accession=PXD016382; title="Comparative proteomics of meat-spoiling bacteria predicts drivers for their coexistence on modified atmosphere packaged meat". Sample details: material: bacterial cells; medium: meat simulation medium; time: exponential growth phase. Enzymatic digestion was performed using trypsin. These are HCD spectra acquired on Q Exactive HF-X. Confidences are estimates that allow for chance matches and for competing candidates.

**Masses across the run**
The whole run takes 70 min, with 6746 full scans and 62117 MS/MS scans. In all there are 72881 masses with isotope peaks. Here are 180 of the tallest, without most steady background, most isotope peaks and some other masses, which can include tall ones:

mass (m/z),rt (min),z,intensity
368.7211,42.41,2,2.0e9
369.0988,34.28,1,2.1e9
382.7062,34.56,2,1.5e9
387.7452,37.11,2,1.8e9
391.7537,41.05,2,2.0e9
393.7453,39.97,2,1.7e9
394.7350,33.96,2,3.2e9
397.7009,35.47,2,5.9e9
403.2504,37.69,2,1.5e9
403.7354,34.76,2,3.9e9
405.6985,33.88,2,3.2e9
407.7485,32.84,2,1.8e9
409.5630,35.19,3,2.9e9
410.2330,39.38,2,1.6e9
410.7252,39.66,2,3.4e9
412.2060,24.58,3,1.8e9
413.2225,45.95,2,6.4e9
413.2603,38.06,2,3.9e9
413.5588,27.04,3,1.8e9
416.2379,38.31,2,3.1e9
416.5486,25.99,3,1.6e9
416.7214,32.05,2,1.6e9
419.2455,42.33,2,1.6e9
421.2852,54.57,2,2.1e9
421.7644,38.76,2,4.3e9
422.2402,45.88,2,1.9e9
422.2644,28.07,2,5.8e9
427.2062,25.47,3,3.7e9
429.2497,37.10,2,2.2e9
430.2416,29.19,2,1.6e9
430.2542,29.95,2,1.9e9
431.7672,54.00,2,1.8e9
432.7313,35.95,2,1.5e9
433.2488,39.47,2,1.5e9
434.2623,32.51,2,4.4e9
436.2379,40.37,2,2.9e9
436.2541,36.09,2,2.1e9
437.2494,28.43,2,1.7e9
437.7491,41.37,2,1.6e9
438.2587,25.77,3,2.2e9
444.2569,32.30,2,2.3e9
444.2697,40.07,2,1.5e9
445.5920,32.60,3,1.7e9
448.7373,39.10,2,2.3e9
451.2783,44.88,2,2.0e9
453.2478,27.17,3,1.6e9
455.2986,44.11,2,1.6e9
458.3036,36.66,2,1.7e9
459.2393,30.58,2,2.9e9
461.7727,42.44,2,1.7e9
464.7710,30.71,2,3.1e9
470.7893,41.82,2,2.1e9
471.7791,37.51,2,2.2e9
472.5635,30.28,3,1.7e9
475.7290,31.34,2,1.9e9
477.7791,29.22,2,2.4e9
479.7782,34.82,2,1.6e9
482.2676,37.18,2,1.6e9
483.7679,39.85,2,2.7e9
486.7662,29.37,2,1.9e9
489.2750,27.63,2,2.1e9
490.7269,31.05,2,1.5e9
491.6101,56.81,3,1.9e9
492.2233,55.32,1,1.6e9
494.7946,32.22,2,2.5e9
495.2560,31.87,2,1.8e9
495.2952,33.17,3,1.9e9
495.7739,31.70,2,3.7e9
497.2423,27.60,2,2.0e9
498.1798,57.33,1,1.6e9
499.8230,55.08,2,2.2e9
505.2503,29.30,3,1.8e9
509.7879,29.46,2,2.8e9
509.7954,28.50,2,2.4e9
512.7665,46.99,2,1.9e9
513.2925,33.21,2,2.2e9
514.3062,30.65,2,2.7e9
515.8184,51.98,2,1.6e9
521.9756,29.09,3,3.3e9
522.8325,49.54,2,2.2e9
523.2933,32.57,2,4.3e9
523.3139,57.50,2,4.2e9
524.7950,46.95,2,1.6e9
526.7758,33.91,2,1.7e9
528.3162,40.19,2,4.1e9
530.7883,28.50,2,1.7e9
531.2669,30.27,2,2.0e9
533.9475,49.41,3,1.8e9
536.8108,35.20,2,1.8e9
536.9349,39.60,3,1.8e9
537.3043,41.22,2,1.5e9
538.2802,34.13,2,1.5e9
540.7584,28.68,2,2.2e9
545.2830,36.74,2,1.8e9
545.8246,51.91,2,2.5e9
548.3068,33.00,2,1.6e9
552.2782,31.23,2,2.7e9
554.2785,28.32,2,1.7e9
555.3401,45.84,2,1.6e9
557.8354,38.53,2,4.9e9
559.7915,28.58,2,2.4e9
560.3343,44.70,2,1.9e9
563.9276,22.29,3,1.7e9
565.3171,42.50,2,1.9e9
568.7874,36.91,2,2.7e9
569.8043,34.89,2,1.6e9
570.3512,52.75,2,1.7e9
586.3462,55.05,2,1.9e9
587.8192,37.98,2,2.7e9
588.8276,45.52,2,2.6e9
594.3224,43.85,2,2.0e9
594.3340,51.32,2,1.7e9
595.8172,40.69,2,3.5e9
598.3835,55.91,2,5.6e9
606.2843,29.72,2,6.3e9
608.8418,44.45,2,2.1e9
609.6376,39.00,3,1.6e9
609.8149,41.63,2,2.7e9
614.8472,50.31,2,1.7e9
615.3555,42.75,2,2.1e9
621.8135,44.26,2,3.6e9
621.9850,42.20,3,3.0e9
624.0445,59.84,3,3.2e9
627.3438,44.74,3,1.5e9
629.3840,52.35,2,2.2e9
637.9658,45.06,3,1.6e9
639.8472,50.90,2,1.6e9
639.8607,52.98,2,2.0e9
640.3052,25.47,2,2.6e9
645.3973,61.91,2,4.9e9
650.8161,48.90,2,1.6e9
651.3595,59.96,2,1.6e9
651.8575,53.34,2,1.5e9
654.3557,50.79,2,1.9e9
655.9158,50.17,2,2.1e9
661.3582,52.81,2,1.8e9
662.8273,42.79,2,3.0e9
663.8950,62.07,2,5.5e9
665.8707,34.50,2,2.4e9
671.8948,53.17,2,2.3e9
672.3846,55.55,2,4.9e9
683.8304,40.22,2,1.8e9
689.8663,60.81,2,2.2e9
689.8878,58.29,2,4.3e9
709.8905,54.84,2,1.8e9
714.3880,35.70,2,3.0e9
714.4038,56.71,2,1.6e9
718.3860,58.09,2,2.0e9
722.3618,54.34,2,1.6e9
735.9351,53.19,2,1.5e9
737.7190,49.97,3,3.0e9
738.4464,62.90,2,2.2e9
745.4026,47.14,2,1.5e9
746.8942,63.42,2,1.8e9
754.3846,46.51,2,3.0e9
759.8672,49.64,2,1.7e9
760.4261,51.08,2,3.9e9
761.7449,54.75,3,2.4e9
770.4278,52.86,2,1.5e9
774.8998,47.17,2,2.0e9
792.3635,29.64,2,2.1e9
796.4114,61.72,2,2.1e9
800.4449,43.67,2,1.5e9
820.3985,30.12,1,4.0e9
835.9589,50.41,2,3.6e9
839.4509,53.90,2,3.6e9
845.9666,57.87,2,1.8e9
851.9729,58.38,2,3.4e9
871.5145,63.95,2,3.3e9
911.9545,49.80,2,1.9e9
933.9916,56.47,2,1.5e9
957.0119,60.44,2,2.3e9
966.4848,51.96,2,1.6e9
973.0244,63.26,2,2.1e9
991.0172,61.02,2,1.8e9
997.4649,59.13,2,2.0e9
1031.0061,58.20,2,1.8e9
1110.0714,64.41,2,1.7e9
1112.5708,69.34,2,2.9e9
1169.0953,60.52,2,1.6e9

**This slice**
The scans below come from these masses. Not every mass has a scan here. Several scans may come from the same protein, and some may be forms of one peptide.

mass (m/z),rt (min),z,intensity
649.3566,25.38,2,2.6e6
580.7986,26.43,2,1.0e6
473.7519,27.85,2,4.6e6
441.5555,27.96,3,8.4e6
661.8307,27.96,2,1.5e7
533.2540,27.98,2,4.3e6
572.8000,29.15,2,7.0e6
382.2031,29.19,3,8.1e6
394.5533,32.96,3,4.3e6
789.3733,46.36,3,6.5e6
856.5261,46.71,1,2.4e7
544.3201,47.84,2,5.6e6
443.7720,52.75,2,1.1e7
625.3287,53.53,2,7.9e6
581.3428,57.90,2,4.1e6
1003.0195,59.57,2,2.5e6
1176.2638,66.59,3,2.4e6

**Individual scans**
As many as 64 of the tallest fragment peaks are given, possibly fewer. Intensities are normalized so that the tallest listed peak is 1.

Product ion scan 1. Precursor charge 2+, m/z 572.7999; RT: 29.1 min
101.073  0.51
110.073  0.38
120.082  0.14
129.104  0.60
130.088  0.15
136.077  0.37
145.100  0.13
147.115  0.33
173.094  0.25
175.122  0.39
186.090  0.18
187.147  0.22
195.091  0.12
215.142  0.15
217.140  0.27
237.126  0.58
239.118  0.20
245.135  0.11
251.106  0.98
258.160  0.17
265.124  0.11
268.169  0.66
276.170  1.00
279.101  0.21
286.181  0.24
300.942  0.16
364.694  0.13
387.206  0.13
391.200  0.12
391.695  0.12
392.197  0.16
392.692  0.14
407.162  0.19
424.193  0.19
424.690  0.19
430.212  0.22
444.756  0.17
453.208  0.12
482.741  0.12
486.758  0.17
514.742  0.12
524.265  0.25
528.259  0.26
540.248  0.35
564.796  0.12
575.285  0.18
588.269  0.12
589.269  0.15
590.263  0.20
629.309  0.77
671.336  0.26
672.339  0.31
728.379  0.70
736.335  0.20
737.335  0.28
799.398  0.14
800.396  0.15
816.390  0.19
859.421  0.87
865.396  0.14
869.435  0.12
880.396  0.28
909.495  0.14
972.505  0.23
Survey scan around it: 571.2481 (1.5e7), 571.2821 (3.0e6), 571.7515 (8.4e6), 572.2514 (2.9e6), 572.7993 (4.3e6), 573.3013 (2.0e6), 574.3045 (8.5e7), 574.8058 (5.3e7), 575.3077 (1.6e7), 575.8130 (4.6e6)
Candidate: ATIMVTHDTR
ID confidence: 99%
Assigned peaks: y2 (276.170), y7 (859.421), y5 (629.309), y6 (728.379), b3-H2O (268.169), y1 (175.122), imm(H) (110.073), y4 (528.259), b2 (173.094), b3 (286.181), y8 (972.505), y7²⁺ (430.212), y8²⁺ (486.758), y2-H2O (258.160), a2 (145.100), y6²⁺ (364.694), y3 (391.200), b8 (869.435)

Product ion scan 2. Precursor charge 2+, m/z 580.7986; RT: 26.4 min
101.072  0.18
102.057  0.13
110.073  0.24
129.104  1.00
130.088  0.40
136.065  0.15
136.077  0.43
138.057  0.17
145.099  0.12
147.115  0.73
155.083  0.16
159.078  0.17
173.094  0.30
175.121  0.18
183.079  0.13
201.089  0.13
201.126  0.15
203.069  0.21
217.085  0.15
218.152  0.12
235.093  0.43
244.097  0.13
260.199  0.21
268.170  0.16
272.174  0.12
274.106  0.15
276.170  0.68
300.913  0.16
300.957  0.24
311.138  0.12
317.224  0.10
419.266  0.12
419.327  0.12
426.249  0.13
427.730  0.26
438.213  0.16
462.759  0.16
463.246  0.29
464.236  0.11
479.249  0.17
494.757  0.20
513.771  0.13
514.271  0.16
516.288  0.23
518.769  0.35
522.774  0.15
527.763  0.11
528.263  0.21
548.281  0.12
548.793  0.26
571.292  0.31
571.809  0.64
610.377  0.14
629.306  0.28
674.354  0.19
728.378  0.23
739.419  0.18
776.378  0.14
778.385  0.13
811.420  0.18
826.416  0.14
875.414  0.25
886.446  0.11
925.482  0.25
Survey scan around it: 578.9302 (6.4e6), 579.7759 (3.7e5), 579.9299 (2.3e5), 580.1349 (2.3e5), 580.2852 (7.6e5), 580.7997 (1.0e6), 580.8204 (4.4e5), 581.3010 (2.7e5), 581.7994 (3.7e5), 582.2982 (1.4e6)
Relative to scan 1, this peptide measures about 16.00 Da heavier. Shared peaks include that scan's b2, y1, y2, y4, y5 and y6. Shifted by that mass, divided by the ion's charge: scan 1's y7 to 875.414, y7²⁺ to 438.213, y8²⁺ to 494.757.
Candidate: ATIM(+15.99)VTHDTR
ID confidence: 99%
Assigned peaks: y2 (276.170), b2 (173.094), y5 (629.306), y7 (875.414), imm(H) (110.073), y6 (728.378), y4 (528.263), y8²⁺ (494.757), y7-CH4SO (811.420), y1 (175.121), y7²⁺ (438.213), b2-H2O (155.083), b3-H2O (268.170), b5-H2O (514.271), a2 (145.099)
Probably mixed in: SDAM(+15.99)EAIHAAK/2 at m/z 580.28, with y1 (147.115), b2 (203.069), y2 (218.152), b3 (274.106), y4 (426.249), y6 (610.377), y7 (739.419)

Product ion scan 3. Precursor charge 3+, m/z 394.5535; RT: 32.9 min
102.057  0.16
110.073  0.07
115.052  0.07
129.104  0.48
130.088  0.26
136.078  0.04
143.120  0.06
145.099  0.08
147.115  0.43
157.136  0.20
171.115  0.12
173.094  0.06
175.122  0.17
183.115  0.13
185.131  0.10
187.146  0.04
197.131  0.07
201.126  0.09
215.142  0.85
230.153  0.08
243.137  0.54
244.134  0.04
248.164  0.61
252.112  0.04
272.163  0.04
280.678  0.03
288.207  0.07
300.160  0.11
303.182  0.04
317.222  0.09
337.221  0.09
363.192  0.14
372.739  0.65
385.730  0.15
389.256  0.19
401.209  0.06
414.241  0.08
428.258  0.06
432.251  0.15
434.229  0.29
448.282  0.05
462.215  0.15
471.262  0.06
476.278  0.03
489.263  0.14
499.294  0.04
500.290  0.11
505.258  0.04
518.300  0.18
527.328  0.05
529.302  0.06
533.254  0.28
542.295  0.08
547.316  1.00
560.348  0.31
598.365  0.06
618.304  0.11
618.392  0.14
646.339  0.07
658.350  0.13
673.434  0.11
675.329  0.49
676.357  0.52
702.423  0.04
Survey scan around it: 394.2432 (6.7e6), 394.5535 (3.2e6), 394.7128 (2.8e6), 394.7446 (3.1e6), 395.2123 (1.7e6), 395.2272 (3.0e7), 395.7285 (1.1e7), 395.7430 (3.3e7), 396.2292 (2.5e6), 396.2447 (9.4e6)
Candidate: EVNHALETIR
ID confidence: 90%
Assigned peaks: b5-H2O (533.254), y3 (389.256), y4 (518.300), y1 (175.122), a1 (102.057), b4-H2O (462.215), y4-H2O (500.290), a2 (201.126), b6-H2O (646.339), y2 (288.207), imm(H) (110.073), y6 (702.423)
Probably mixed in: LELADTK/2 at m/z 395.23, with y1 (147.115), b2 (243.137), y2 (248.164), y3 (363.192), y4 (434.229), y5 (547.316), y6 (676.357)

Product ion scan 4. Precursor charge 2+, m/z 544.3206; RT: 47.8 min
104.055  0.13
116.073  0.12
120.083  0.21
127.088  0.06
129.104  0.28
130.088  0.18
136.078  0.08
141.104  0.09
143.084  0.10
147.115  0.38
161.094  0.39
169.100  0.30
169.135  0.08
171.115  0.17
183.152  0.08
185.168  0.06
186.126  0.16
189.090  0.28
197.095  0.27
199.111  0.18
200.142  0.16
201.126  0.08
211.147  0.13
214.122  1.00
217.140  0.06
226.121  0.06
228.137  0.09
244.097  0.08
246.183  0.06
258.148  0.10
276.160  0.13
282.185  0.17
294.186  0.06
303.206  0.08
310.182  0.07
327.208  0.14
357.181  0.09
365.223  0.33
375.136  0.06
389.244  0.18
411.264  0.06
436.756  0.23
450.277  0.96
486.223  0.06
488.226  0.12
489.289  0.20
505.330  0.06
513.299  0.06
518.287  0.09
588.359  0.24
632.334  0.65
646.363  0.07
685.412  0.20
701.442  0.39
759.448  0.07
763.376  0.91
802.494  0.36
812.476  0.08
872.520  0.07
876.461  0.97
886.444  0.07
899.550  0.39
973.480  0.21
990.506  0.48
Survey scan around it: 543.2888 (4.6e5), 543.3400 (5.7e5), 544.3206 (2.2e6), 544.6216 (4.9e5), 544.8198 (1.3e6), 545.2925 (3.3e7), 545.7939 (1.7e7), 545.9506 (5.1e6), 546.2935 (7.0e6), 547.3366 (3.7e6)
Candidate: TSPTIVWGVK
ID confidence: 99%
Assigned peaks: y8²⁺ (450.277), y8 (899.550), y6 (701.442), a2 (161.094), y1 (147.115), y7 (802.494), y1-H2O (129.104), b2 (189.090), y5 (588.359), y4 (489.289), y1-NH3 (130.088), a3 (258.148), y3 (303.206), y2 (246.183), internal PTIV (411.264)
Probably mixed in: VNLMNELEK/2 at m/z 545.29, with b2 (214.122), y2 (276.160), b3 (327.208), y3 (389.244), y4 (518.287), y5 (632.334), y6 (763.376), y7 (876.461), y8 (990.506)

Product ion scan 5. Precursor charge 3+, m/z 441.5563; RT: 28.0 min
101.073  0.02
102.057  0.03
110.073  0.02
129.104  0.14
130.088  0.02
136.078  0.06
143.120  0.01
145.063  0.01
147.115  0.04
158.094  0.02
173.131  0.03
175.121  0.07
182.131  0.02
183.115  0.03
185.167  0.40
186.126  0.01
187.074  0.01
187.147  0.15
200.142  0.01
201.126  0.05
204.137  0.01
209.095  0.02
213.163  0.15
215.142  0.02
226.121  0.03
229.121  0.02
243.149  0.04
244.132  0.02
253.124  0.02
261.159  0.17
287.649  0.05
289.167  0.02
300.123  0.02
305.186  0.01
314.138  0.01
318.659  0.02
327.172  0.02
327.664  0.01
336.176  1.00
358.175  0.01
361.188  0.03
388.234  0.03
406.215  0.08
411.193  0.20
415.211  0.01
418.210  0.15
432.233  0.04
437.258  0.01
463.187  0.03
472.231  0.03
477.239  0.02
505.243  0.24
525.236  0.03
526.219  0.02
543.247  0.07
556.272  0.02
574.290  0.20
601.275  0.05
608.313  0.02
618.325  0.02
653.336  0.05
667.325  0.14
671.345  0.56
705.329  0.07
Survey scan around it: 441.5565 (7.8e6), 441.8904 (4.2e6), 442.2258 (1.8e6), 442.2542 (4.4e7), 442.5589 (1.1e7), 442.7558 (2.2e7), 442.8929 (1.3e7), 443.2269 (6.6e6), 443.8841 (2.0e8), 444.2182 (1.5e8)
Candidate: NKYPSDLSGGER
ID confidence: 99%
Assigned peaks: y5 (505.243), y4 (418.210), b3 (406.215), y1 (175.121), b6 (705.329), imm(Y) (136.078), b2 (243.149), b2-NH3 (226.121), y3 (361.188), imm(E) (102.057), y6 (618.325), y5²⁺ (253.124), y1-NH3 (158.094), y7-H2O²⁺ (358.175)

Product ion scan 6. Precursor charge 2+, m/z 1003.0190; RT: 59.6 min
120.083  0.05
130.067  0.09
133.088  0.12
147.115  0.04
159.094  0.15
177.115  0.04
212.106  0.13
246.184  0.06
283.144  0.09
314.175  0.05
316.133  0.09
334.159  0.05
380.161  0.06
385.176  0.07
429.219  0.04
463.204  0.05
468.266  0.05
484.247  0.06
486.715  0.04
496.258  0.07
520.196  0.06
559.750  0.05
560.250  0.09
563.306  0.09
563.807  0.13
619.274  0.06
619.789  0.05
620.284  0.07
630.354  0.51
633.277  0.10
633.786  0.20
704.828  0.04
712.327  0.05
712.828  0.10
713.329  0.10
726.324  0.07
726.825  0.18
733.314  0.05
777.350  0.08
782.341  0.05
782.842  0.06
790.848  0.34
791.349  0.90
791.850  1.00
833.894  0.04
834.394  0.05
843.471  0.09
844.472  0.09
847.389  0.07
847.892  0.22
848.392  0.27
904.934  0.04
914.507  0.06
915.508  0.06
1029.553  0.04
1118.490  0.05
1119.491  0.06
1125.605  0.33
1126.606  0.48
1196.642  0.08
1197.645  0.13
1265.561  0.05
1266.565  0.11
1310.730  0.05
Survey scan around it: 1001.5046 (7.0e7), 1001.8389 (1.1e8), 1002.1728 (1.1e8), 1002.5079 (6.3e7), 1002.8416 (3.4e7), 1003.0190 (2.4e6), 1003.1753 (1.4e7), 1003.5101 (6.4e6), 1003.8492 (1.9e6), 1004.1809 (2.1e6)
Candidate: unassigned

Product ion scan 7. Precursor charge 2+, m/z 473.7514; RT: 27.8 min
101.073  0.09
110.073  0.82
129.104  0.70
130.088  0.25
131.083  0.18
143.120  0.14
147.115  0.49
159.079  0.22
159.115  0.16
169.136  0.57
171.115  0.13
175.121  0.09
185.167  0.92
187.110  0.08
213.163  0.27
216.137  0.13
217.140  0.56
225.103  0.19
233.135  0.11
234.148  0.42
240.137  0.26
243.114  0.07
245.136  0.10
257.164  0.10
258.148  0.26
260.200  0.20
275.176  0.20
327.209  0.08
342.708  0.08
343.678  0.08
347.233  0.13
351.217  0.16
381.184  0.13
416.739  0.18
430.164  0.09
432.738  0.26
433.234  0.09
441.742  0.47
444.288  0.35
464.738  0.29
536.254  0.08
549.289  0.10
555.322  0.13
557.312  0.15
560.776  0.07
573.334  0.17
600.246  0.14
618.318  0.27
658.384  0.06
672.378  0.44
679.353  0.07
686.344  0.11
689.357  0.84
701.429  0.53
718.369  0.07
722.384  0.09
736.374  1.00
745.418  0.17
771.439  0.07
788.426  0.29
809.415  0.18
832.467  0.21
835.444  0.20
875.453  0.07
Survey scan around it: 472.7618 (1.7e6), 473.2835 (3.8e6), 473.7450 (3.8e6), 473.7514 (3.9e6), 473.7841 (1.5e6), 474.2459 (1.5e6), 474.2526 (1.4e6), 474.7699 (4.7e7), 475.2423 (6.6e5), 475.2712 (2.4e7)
Candidate: ASVANEDIK
ID confidence: 99%
Assigned peaks: y6 (689.357), y1-H2O (129.104), y1 (147.115), y7 (788.426), y5 (618.318), b3-H2O (240.137), b3 (258.148), y1-NH3 (130.088), b2 (159.079), y2 (260.200), a2 (131.083), internal ANED (430.164), y8 (875.453)
Probably mixed in: LMKEPISK/2 at m/z 473.28, with y2 (234.148), b2 (245.136), y3 (347.233), y4 (444.288), y5 (573.334), y6 (701.429), y7 (832.467)

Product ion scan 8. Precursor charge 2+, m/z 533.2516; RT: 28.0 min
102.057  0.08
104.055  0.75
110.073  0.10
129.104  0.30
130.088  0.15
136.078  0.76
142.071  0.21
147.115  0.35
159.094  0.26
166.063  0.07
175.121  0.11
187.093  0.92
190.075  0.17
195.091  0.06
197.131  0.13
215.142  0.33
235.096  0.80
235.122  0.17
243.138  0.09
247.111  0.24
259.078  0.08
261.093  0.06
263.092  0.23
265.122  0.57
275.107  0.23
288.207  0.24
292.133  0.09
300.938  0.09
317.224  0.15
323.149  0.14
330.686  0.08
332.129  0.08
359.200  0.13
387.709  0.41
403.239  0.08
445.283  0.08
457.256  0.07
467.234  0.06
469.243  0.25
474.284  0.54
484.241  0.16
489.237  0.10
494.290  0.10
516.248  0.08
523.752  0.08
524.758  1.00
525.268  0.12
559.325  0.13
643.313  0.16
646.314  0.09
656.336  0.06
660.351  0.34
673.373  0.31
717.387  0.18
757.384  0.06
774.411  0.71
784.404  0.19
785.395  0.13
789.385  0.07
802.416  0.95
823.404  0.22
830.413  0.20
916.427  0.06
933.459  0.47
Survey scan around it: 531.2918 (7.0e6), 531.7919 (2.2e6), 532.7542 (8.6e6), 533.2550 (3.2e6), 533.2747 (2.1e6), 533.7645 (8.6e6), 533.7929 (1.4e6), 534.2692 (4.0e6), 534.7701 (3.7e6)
Candidate: MMENNQGLK at M+1
ID confidence: 90%
Assigned peaks: y7 (802.416), a2 (235.096), imm(M) (104.055), y8 (933.459), y1 (147.115), y6 (673.373), y1-H2O (129.104), b2 (263.092), y7-H2O (784.404), y3 (317.224), y1-NH3 (130.088), y5 (559.325), y7-NH3 (785.395), y4 (445.283), imm(E) (102.057), precursor-H2O²⁺ (523.752), y8-NH3 (916.427), y8²⁺ (467.234)

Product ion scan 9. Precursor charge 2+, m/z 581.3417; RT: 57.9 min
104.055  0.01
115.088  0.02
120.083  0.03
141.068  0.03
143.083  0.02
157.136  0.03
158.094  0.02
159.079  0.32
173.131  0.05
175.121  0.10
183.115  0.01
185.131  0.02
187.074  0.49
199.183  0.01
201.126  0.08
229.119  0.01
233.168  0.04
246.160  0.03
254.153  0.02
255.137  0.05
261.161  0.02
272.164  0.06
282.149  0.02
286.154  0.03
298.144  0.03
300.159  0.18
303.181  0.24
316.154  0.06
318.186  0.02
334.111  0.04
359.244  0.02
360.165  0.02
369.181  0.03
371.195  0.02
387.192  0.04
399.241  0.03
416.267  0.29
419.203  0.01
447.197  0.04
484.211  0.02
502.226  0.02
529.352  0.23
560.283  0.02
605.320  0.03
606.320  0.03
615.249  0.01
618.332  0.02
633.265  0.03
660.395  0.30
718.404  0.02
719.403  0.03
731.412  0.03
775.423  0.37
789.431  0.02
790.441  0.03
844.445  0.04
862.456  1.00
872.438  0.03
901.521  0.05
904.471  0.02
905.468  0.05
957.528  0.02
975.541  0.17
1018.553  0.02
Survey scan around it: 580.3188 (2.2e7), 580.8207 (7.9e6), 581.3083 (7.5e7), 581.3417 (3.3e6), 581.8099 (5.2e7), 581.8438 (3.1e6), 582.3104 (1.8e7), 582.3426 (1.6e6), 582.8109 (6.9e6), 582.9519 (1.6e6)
Candidate: LFGLINIESR
ID confidence: 90%
Assigned peaks: y1 (175.121), y8 (901.521), a2 (233.168), imm(F) (120.083), y6 (731.412), b3 (318.186), y5 (618.332), y1-NH3 (158.094), b2 (261.161)
Probably mixed in: DALSDMILGAR/2 at m/z 581.31, with b2 (187.074), y2 (246.160), b3 (300.159), y3 (303.181), b4 (387.192), y4 (416.267), y5 (529.352), b6 (633.265), y6 (660.395), y7 (775.423), y8 (862.456), y9 (975.541)

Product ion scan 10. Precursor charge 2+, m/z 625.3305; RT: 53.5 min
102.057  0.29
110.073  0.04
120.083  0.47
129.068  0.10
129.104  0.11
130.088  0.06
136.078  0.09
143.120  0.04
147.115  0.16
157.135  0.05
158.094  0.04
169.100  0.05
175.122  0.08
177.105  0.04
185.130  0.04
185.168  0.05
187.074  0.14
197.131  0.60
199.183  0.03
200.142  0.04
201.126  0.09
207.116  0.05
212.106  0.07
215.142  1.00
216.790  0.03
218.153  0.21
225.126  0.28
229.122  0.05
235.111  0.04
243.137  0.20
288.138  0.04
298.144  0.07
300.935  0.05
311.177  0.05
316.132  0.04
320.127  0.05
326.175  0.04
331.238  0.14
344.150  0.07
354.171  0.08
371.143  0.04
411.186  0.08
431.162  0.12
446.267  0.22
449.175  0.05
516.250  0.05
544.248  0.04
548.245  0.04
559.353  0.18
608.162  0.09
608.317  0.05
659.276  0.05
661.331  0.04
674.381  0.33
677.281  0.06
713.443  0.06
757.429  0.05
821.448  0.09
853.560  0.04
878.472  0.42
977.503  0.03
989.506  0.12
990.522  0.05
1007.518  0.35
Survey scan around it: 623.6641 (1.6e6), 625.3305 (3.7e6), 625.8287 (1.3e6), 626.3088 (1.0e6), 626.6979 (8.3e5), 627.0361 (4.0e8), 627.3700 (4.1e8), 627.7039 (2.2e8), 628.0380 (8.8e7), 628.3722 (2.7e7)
Candidate: EIEGFDIDIAK
ID confidence: 99%
Assigned peaks: a2 (215.142), imm(F) (120.083), y8 (878.472), y9 (1007.518), y6 (674.381), a1 (102.057), b2-H2O (225.126), y4 (446.267), y2 (218.153), b2 (243.137), y5 (559.353), y1 (147.115), y3 (331.238), internal EG (187.074), y9-H2O (989.506), y1-H2O (129.104), y7 (821.448), y2-NH3 (201.126), b3-H2O (354.171), internal DID (344.150), y1-NH3 (130.088), internal DI (229.122), internal EGFD (449.175), internal GFD (320.127), internal IA-CO (157.135), internal IA (185.130), y2-H2O (200.142)

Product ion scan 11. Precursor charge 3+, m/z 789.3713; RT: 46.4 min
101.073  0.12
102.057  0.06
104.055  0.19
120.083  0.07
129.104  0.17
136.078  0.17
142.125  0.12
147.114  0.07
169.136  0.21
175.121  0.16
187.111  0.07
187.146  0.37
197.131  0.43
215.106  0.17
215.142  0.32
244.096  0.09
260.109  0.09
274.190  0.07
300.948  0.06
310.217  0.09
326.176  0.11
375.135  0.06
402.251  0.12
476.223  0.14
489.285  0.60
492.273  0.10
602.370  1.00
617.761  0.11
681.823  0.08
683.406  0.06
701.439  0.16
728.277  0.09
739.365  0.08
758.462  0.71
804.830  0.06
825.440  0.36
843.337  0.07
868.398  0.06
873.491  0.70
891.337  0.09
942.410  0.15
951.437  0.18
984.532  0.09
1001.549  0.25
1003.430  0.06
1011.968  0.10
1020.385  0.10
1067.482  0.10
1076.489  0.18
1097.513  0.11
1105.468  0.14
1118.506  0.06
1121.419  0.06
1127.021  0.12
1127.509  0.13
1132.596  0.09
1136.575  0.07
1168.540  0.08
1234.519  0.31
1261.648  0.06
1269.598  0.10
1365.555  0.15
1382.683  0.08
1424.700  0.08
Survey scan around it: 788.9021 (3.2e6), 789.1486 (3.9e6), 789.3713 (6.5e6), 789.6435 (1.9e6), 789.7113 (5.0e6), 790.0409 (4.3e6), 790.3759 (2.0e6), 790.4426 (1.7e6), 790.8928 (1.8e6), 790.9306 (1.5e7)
Candidate: LTESC(+57.02)DHVYEMQDGVLSQVR
ID confidence: 99%
Assigned peaks: y5 (602.370), y7 (758.462), y8 (873.491), y4 (489.285), b2-H2O (197.131), a2 (187.146), b2 (215.142), b10 (1234.519), y9 (1001.549), imm(M) (104.055), y18²⁺ (1076.489), imm(Y) (136.078), y6 (701.439), y1 (175.121), b11 (1365.555), b8 (942.410), b9 (1105.468), imm(Q) (101.073), y3 (402.251), y19²⁺ (1127.021), b3-H2O (326.176), b10²⁺ (617.761), y17²⁺ (1011.968), y18-H2O²⁺ (1067.482), y9-H2O²⁺ (492.273), y10 (1132.596), y9-NH3 (984.532), internal QD (244.096), internal MQ (260.109), y12 (1424.700), y2 (274.190), b7 (843.337), y11 (1261.648), y19-NH3²⁺ (1118.506), imm(E) (102.057), b13²⁺ (804.830), internal MQD (375.135)

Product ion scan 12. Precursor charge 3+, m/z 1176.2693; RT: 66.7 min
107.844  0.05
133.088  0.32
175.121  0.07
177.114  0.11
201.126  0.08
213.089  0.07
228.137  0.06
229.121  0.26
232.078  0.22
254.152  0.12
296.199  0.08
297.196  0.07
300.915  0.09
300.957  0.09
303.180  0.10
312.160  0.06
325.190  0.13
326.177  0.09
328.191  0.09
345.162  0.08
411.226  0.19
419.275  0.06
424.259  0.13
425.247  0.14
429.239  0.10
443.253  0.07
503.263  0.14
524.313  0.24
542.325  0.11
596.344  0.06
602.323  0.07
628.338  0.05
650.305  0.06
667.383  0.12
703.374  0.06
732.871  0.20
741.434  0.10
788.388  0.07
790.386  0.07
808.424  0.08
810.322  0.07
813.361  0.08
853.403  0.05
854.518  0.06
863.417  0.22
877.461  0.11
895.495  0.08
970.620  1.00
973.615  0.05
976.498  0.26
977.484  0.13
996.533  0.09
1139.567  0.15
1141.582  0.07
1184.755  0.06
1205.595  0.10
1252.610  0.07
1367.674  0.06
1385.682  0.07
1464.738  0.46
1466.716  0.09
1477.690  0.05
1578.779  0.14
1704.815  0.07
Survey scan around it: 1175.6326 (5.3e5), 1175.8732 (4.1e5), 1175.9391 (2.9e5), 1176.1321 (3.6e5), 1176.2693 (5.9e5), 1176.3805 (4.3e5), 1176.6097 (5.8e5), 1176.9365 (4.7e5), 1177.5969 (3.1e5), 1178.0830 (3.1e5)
Candidate: unknown

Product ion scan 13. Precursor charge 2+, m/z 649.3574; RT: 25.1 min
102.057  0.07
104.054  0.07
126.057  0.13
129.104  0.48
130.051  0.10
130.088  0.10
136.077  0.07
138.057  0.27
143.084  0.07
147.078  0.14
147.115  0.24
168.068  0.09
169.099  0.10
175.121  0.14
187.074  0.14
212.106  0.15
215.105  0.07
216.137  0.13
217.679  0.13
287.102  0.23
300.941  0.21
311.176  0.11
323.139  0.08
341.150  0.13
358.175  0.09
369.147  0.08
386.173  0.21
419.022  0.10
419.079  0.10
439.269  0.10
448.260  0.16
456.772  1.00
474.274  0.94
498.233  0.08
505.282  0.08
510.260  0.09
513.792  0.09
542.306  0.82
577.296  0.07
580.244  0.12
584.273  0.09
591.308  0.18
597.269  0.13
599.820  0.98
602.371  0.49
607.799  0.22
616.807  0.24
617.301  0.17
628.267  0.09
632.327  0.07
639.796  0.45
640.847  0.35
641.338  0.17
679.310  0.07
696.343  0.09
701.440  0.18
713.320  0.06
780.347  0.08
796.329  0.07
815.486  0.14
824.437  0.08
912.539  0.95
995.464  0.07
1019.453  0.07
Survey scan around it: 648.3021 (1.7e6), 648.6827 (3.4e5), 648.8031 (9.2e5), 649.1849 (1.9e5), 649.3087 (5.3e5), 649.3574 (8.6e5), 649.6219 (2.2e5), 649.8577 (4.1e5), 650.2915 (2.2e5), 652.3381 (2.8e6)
Candidate: no confident match

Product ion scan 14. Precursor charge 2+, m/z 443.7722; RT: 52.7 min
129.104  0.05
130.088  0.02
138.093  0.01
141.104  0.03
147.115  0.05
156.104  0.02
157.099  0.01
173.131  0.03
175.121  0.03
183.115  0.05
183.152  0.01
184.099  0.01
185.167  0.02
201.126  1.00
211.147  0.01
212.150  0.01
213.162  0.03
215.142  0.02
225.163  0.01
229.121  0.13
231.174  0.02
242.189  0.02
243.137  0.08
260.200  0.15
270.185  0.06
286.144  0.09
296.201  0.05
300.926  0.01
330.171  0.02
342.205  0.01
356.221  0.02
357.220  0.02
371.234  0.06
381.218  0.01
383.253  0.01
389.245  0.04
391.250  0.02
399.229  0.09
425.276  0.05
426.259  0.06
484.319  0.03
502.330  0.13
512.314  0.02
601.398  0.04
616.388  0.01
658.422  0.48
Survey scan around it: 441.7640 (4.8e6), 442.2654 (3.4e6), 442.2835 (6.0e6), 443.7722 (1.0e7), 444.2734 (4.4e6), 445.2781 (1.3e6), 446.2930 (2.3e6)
Candidate: DLGVLELK
ID confidence: 99%
Assigned peaks: a2 (201.126), y6 (658.422), y2 (260.200), b2 (229.121), y4 (502.330), b3 (286.144), internal GVLE (399.229), internal LE (243.137), y3-H2O (371.234), internal LGV (270.185), y1-H2O (129.104), y1 (147.115), y3 (389.245), y5 (601.398), internal VL (213.162), y4-H2O (484.319), y1-NH3 (130.088), internal LEL (356.221), internal LE-CO (215.142), internal VL-CO (185.167), y2-H2O (242.189), internal GV (157.099), internal VLE (342.205)

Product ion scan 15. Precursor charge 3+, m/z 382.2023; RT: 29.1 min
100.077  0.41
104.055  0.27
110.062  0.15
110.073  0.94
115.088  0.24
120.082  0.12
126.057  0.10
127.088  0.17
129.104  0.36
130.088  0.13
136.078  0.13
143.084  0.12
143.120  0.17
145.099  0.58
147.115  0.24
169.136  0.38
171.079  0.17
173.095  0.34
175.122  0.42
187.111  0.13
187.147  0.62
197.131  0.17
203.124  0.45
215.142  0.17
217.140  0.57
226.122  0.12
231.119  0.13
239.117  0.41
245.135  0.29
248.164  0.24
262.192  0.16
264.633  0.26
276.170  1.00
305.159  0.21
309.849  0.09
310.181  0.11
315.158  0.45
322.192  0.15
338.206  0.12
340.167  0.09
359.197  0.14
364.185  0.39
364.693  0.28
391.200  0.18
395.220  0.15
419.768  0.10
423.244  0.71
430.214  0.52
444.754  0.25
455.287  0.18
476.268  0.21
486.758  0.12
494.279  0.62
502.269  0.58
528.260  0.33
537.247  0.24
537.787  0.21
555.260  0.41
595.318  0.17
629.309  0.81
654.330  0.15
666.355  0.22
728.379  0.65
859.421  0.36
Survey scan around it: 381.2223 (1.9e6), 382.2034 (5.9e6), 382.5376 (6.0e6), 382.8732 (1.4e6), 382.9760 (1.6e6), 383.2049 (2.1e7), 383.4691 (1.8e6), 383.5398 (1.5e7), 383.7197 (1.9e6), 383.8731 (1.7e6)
The same neutral mass as scan 1, in a different charge state and at about the same time. The peaks in common include that scan's y3, y4, y5, y6, y6²⁺, y7, y7²⁺ and y8²⁺.
Candidate: ATIMVTHDTR
ID confidence: 99%
Assigned peaks: y2 (276.170), imm(H) (110.073), y5 (629.309), y6 (728.379), a2 (145.099), y7²⁺ (430.214), y5²⁺ (315.158), y1 (175.122), y7 (859.421), b2 (173.095), y4 (528.260), y6²⁺ (364.693), imm(M) (104.055), y4²⁺ (264.633), y3 (391.200), y8²⁺ (486.758)

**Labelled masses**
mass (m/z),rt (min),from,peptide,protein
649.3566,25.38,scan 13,unknown,-
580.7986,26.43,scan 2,ATIM(+15.99)VTHDTR,Putative hemin import ATP-binding protein HrtA (A0A2R8A180)
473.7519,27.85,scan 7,ASVANEDIK,Glutamine ABC transporter substrate-binding protein (A0A7Z8CYQ1)
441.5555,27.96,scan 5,NKYPSDLSGGER,Putative hemin import ATP-binding protein HrtA (A0A2R8A180)
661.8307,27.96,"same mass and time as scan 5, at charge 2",NKYPSDLSGGER,Putative hemin import ATP-binding protein HrtA (A0A2R8A180)
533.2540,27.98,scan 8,MMENNQGLK at M+1,MBL fold metallo-hydrolase (A0AAW8RG79)
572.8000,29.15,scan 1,ATIMVTHDTR,Putative hemin import ATP-binding protein HrtA (A0A2R8A180)
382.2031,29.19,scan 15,ATIMVTHDTR,Putative hemin import ATP-binding protein HrtA (A0A2R8A180)
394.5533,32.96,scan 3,EVNHALETIR,Glutamine ABC transporter substrate-binding protein (A0A7Z8CYQ1)
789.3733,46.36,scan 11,LTESC(+57.02)DHVYEMQDGVLSQVR,Putative hemin import ATP-binding protein HrtA (A0A2R8A180)
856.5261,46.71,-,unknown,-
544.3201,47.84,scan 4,TSPTIVWGVK,Glutamine ABC transporter substrate-binding protein (A0A7Z8CYQ1)
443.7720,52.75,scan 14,DLGVLELK,Putative hemin import ATP-binding protein HrtA (A0A2R8A180)
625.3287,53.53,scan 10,EIEGFDIDIAK,Glutamine ABC transporter substrate-binding protein (A0A7Z8CYQ1)
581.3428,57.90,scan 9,LFGLINIESR,Glutamine ABC transporter substrate-binding protein (A0A7Z8CYQ1)
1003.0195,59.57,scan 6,unknown,-
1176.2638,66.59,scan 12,unknown,-

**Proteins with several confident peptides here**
- Scans 1, 2, 5, 11, 14 and 15: 4 peptides of Putative hemin import ATP-binding protein HrtA (CKN69_12010, A0A2R8A180). These scans cover residues 128-147 and 194-223 of its 223 residues.
- Scans 3, 4, 7, 9 and 10: 5 peptides of Glutamine ABC transporter substrate-binding protein (CKN69_05355, A0A7Z8CYQ1). These scans cover residues 24-32, 37-46, 51-71 and 238-247 of its 263 residues.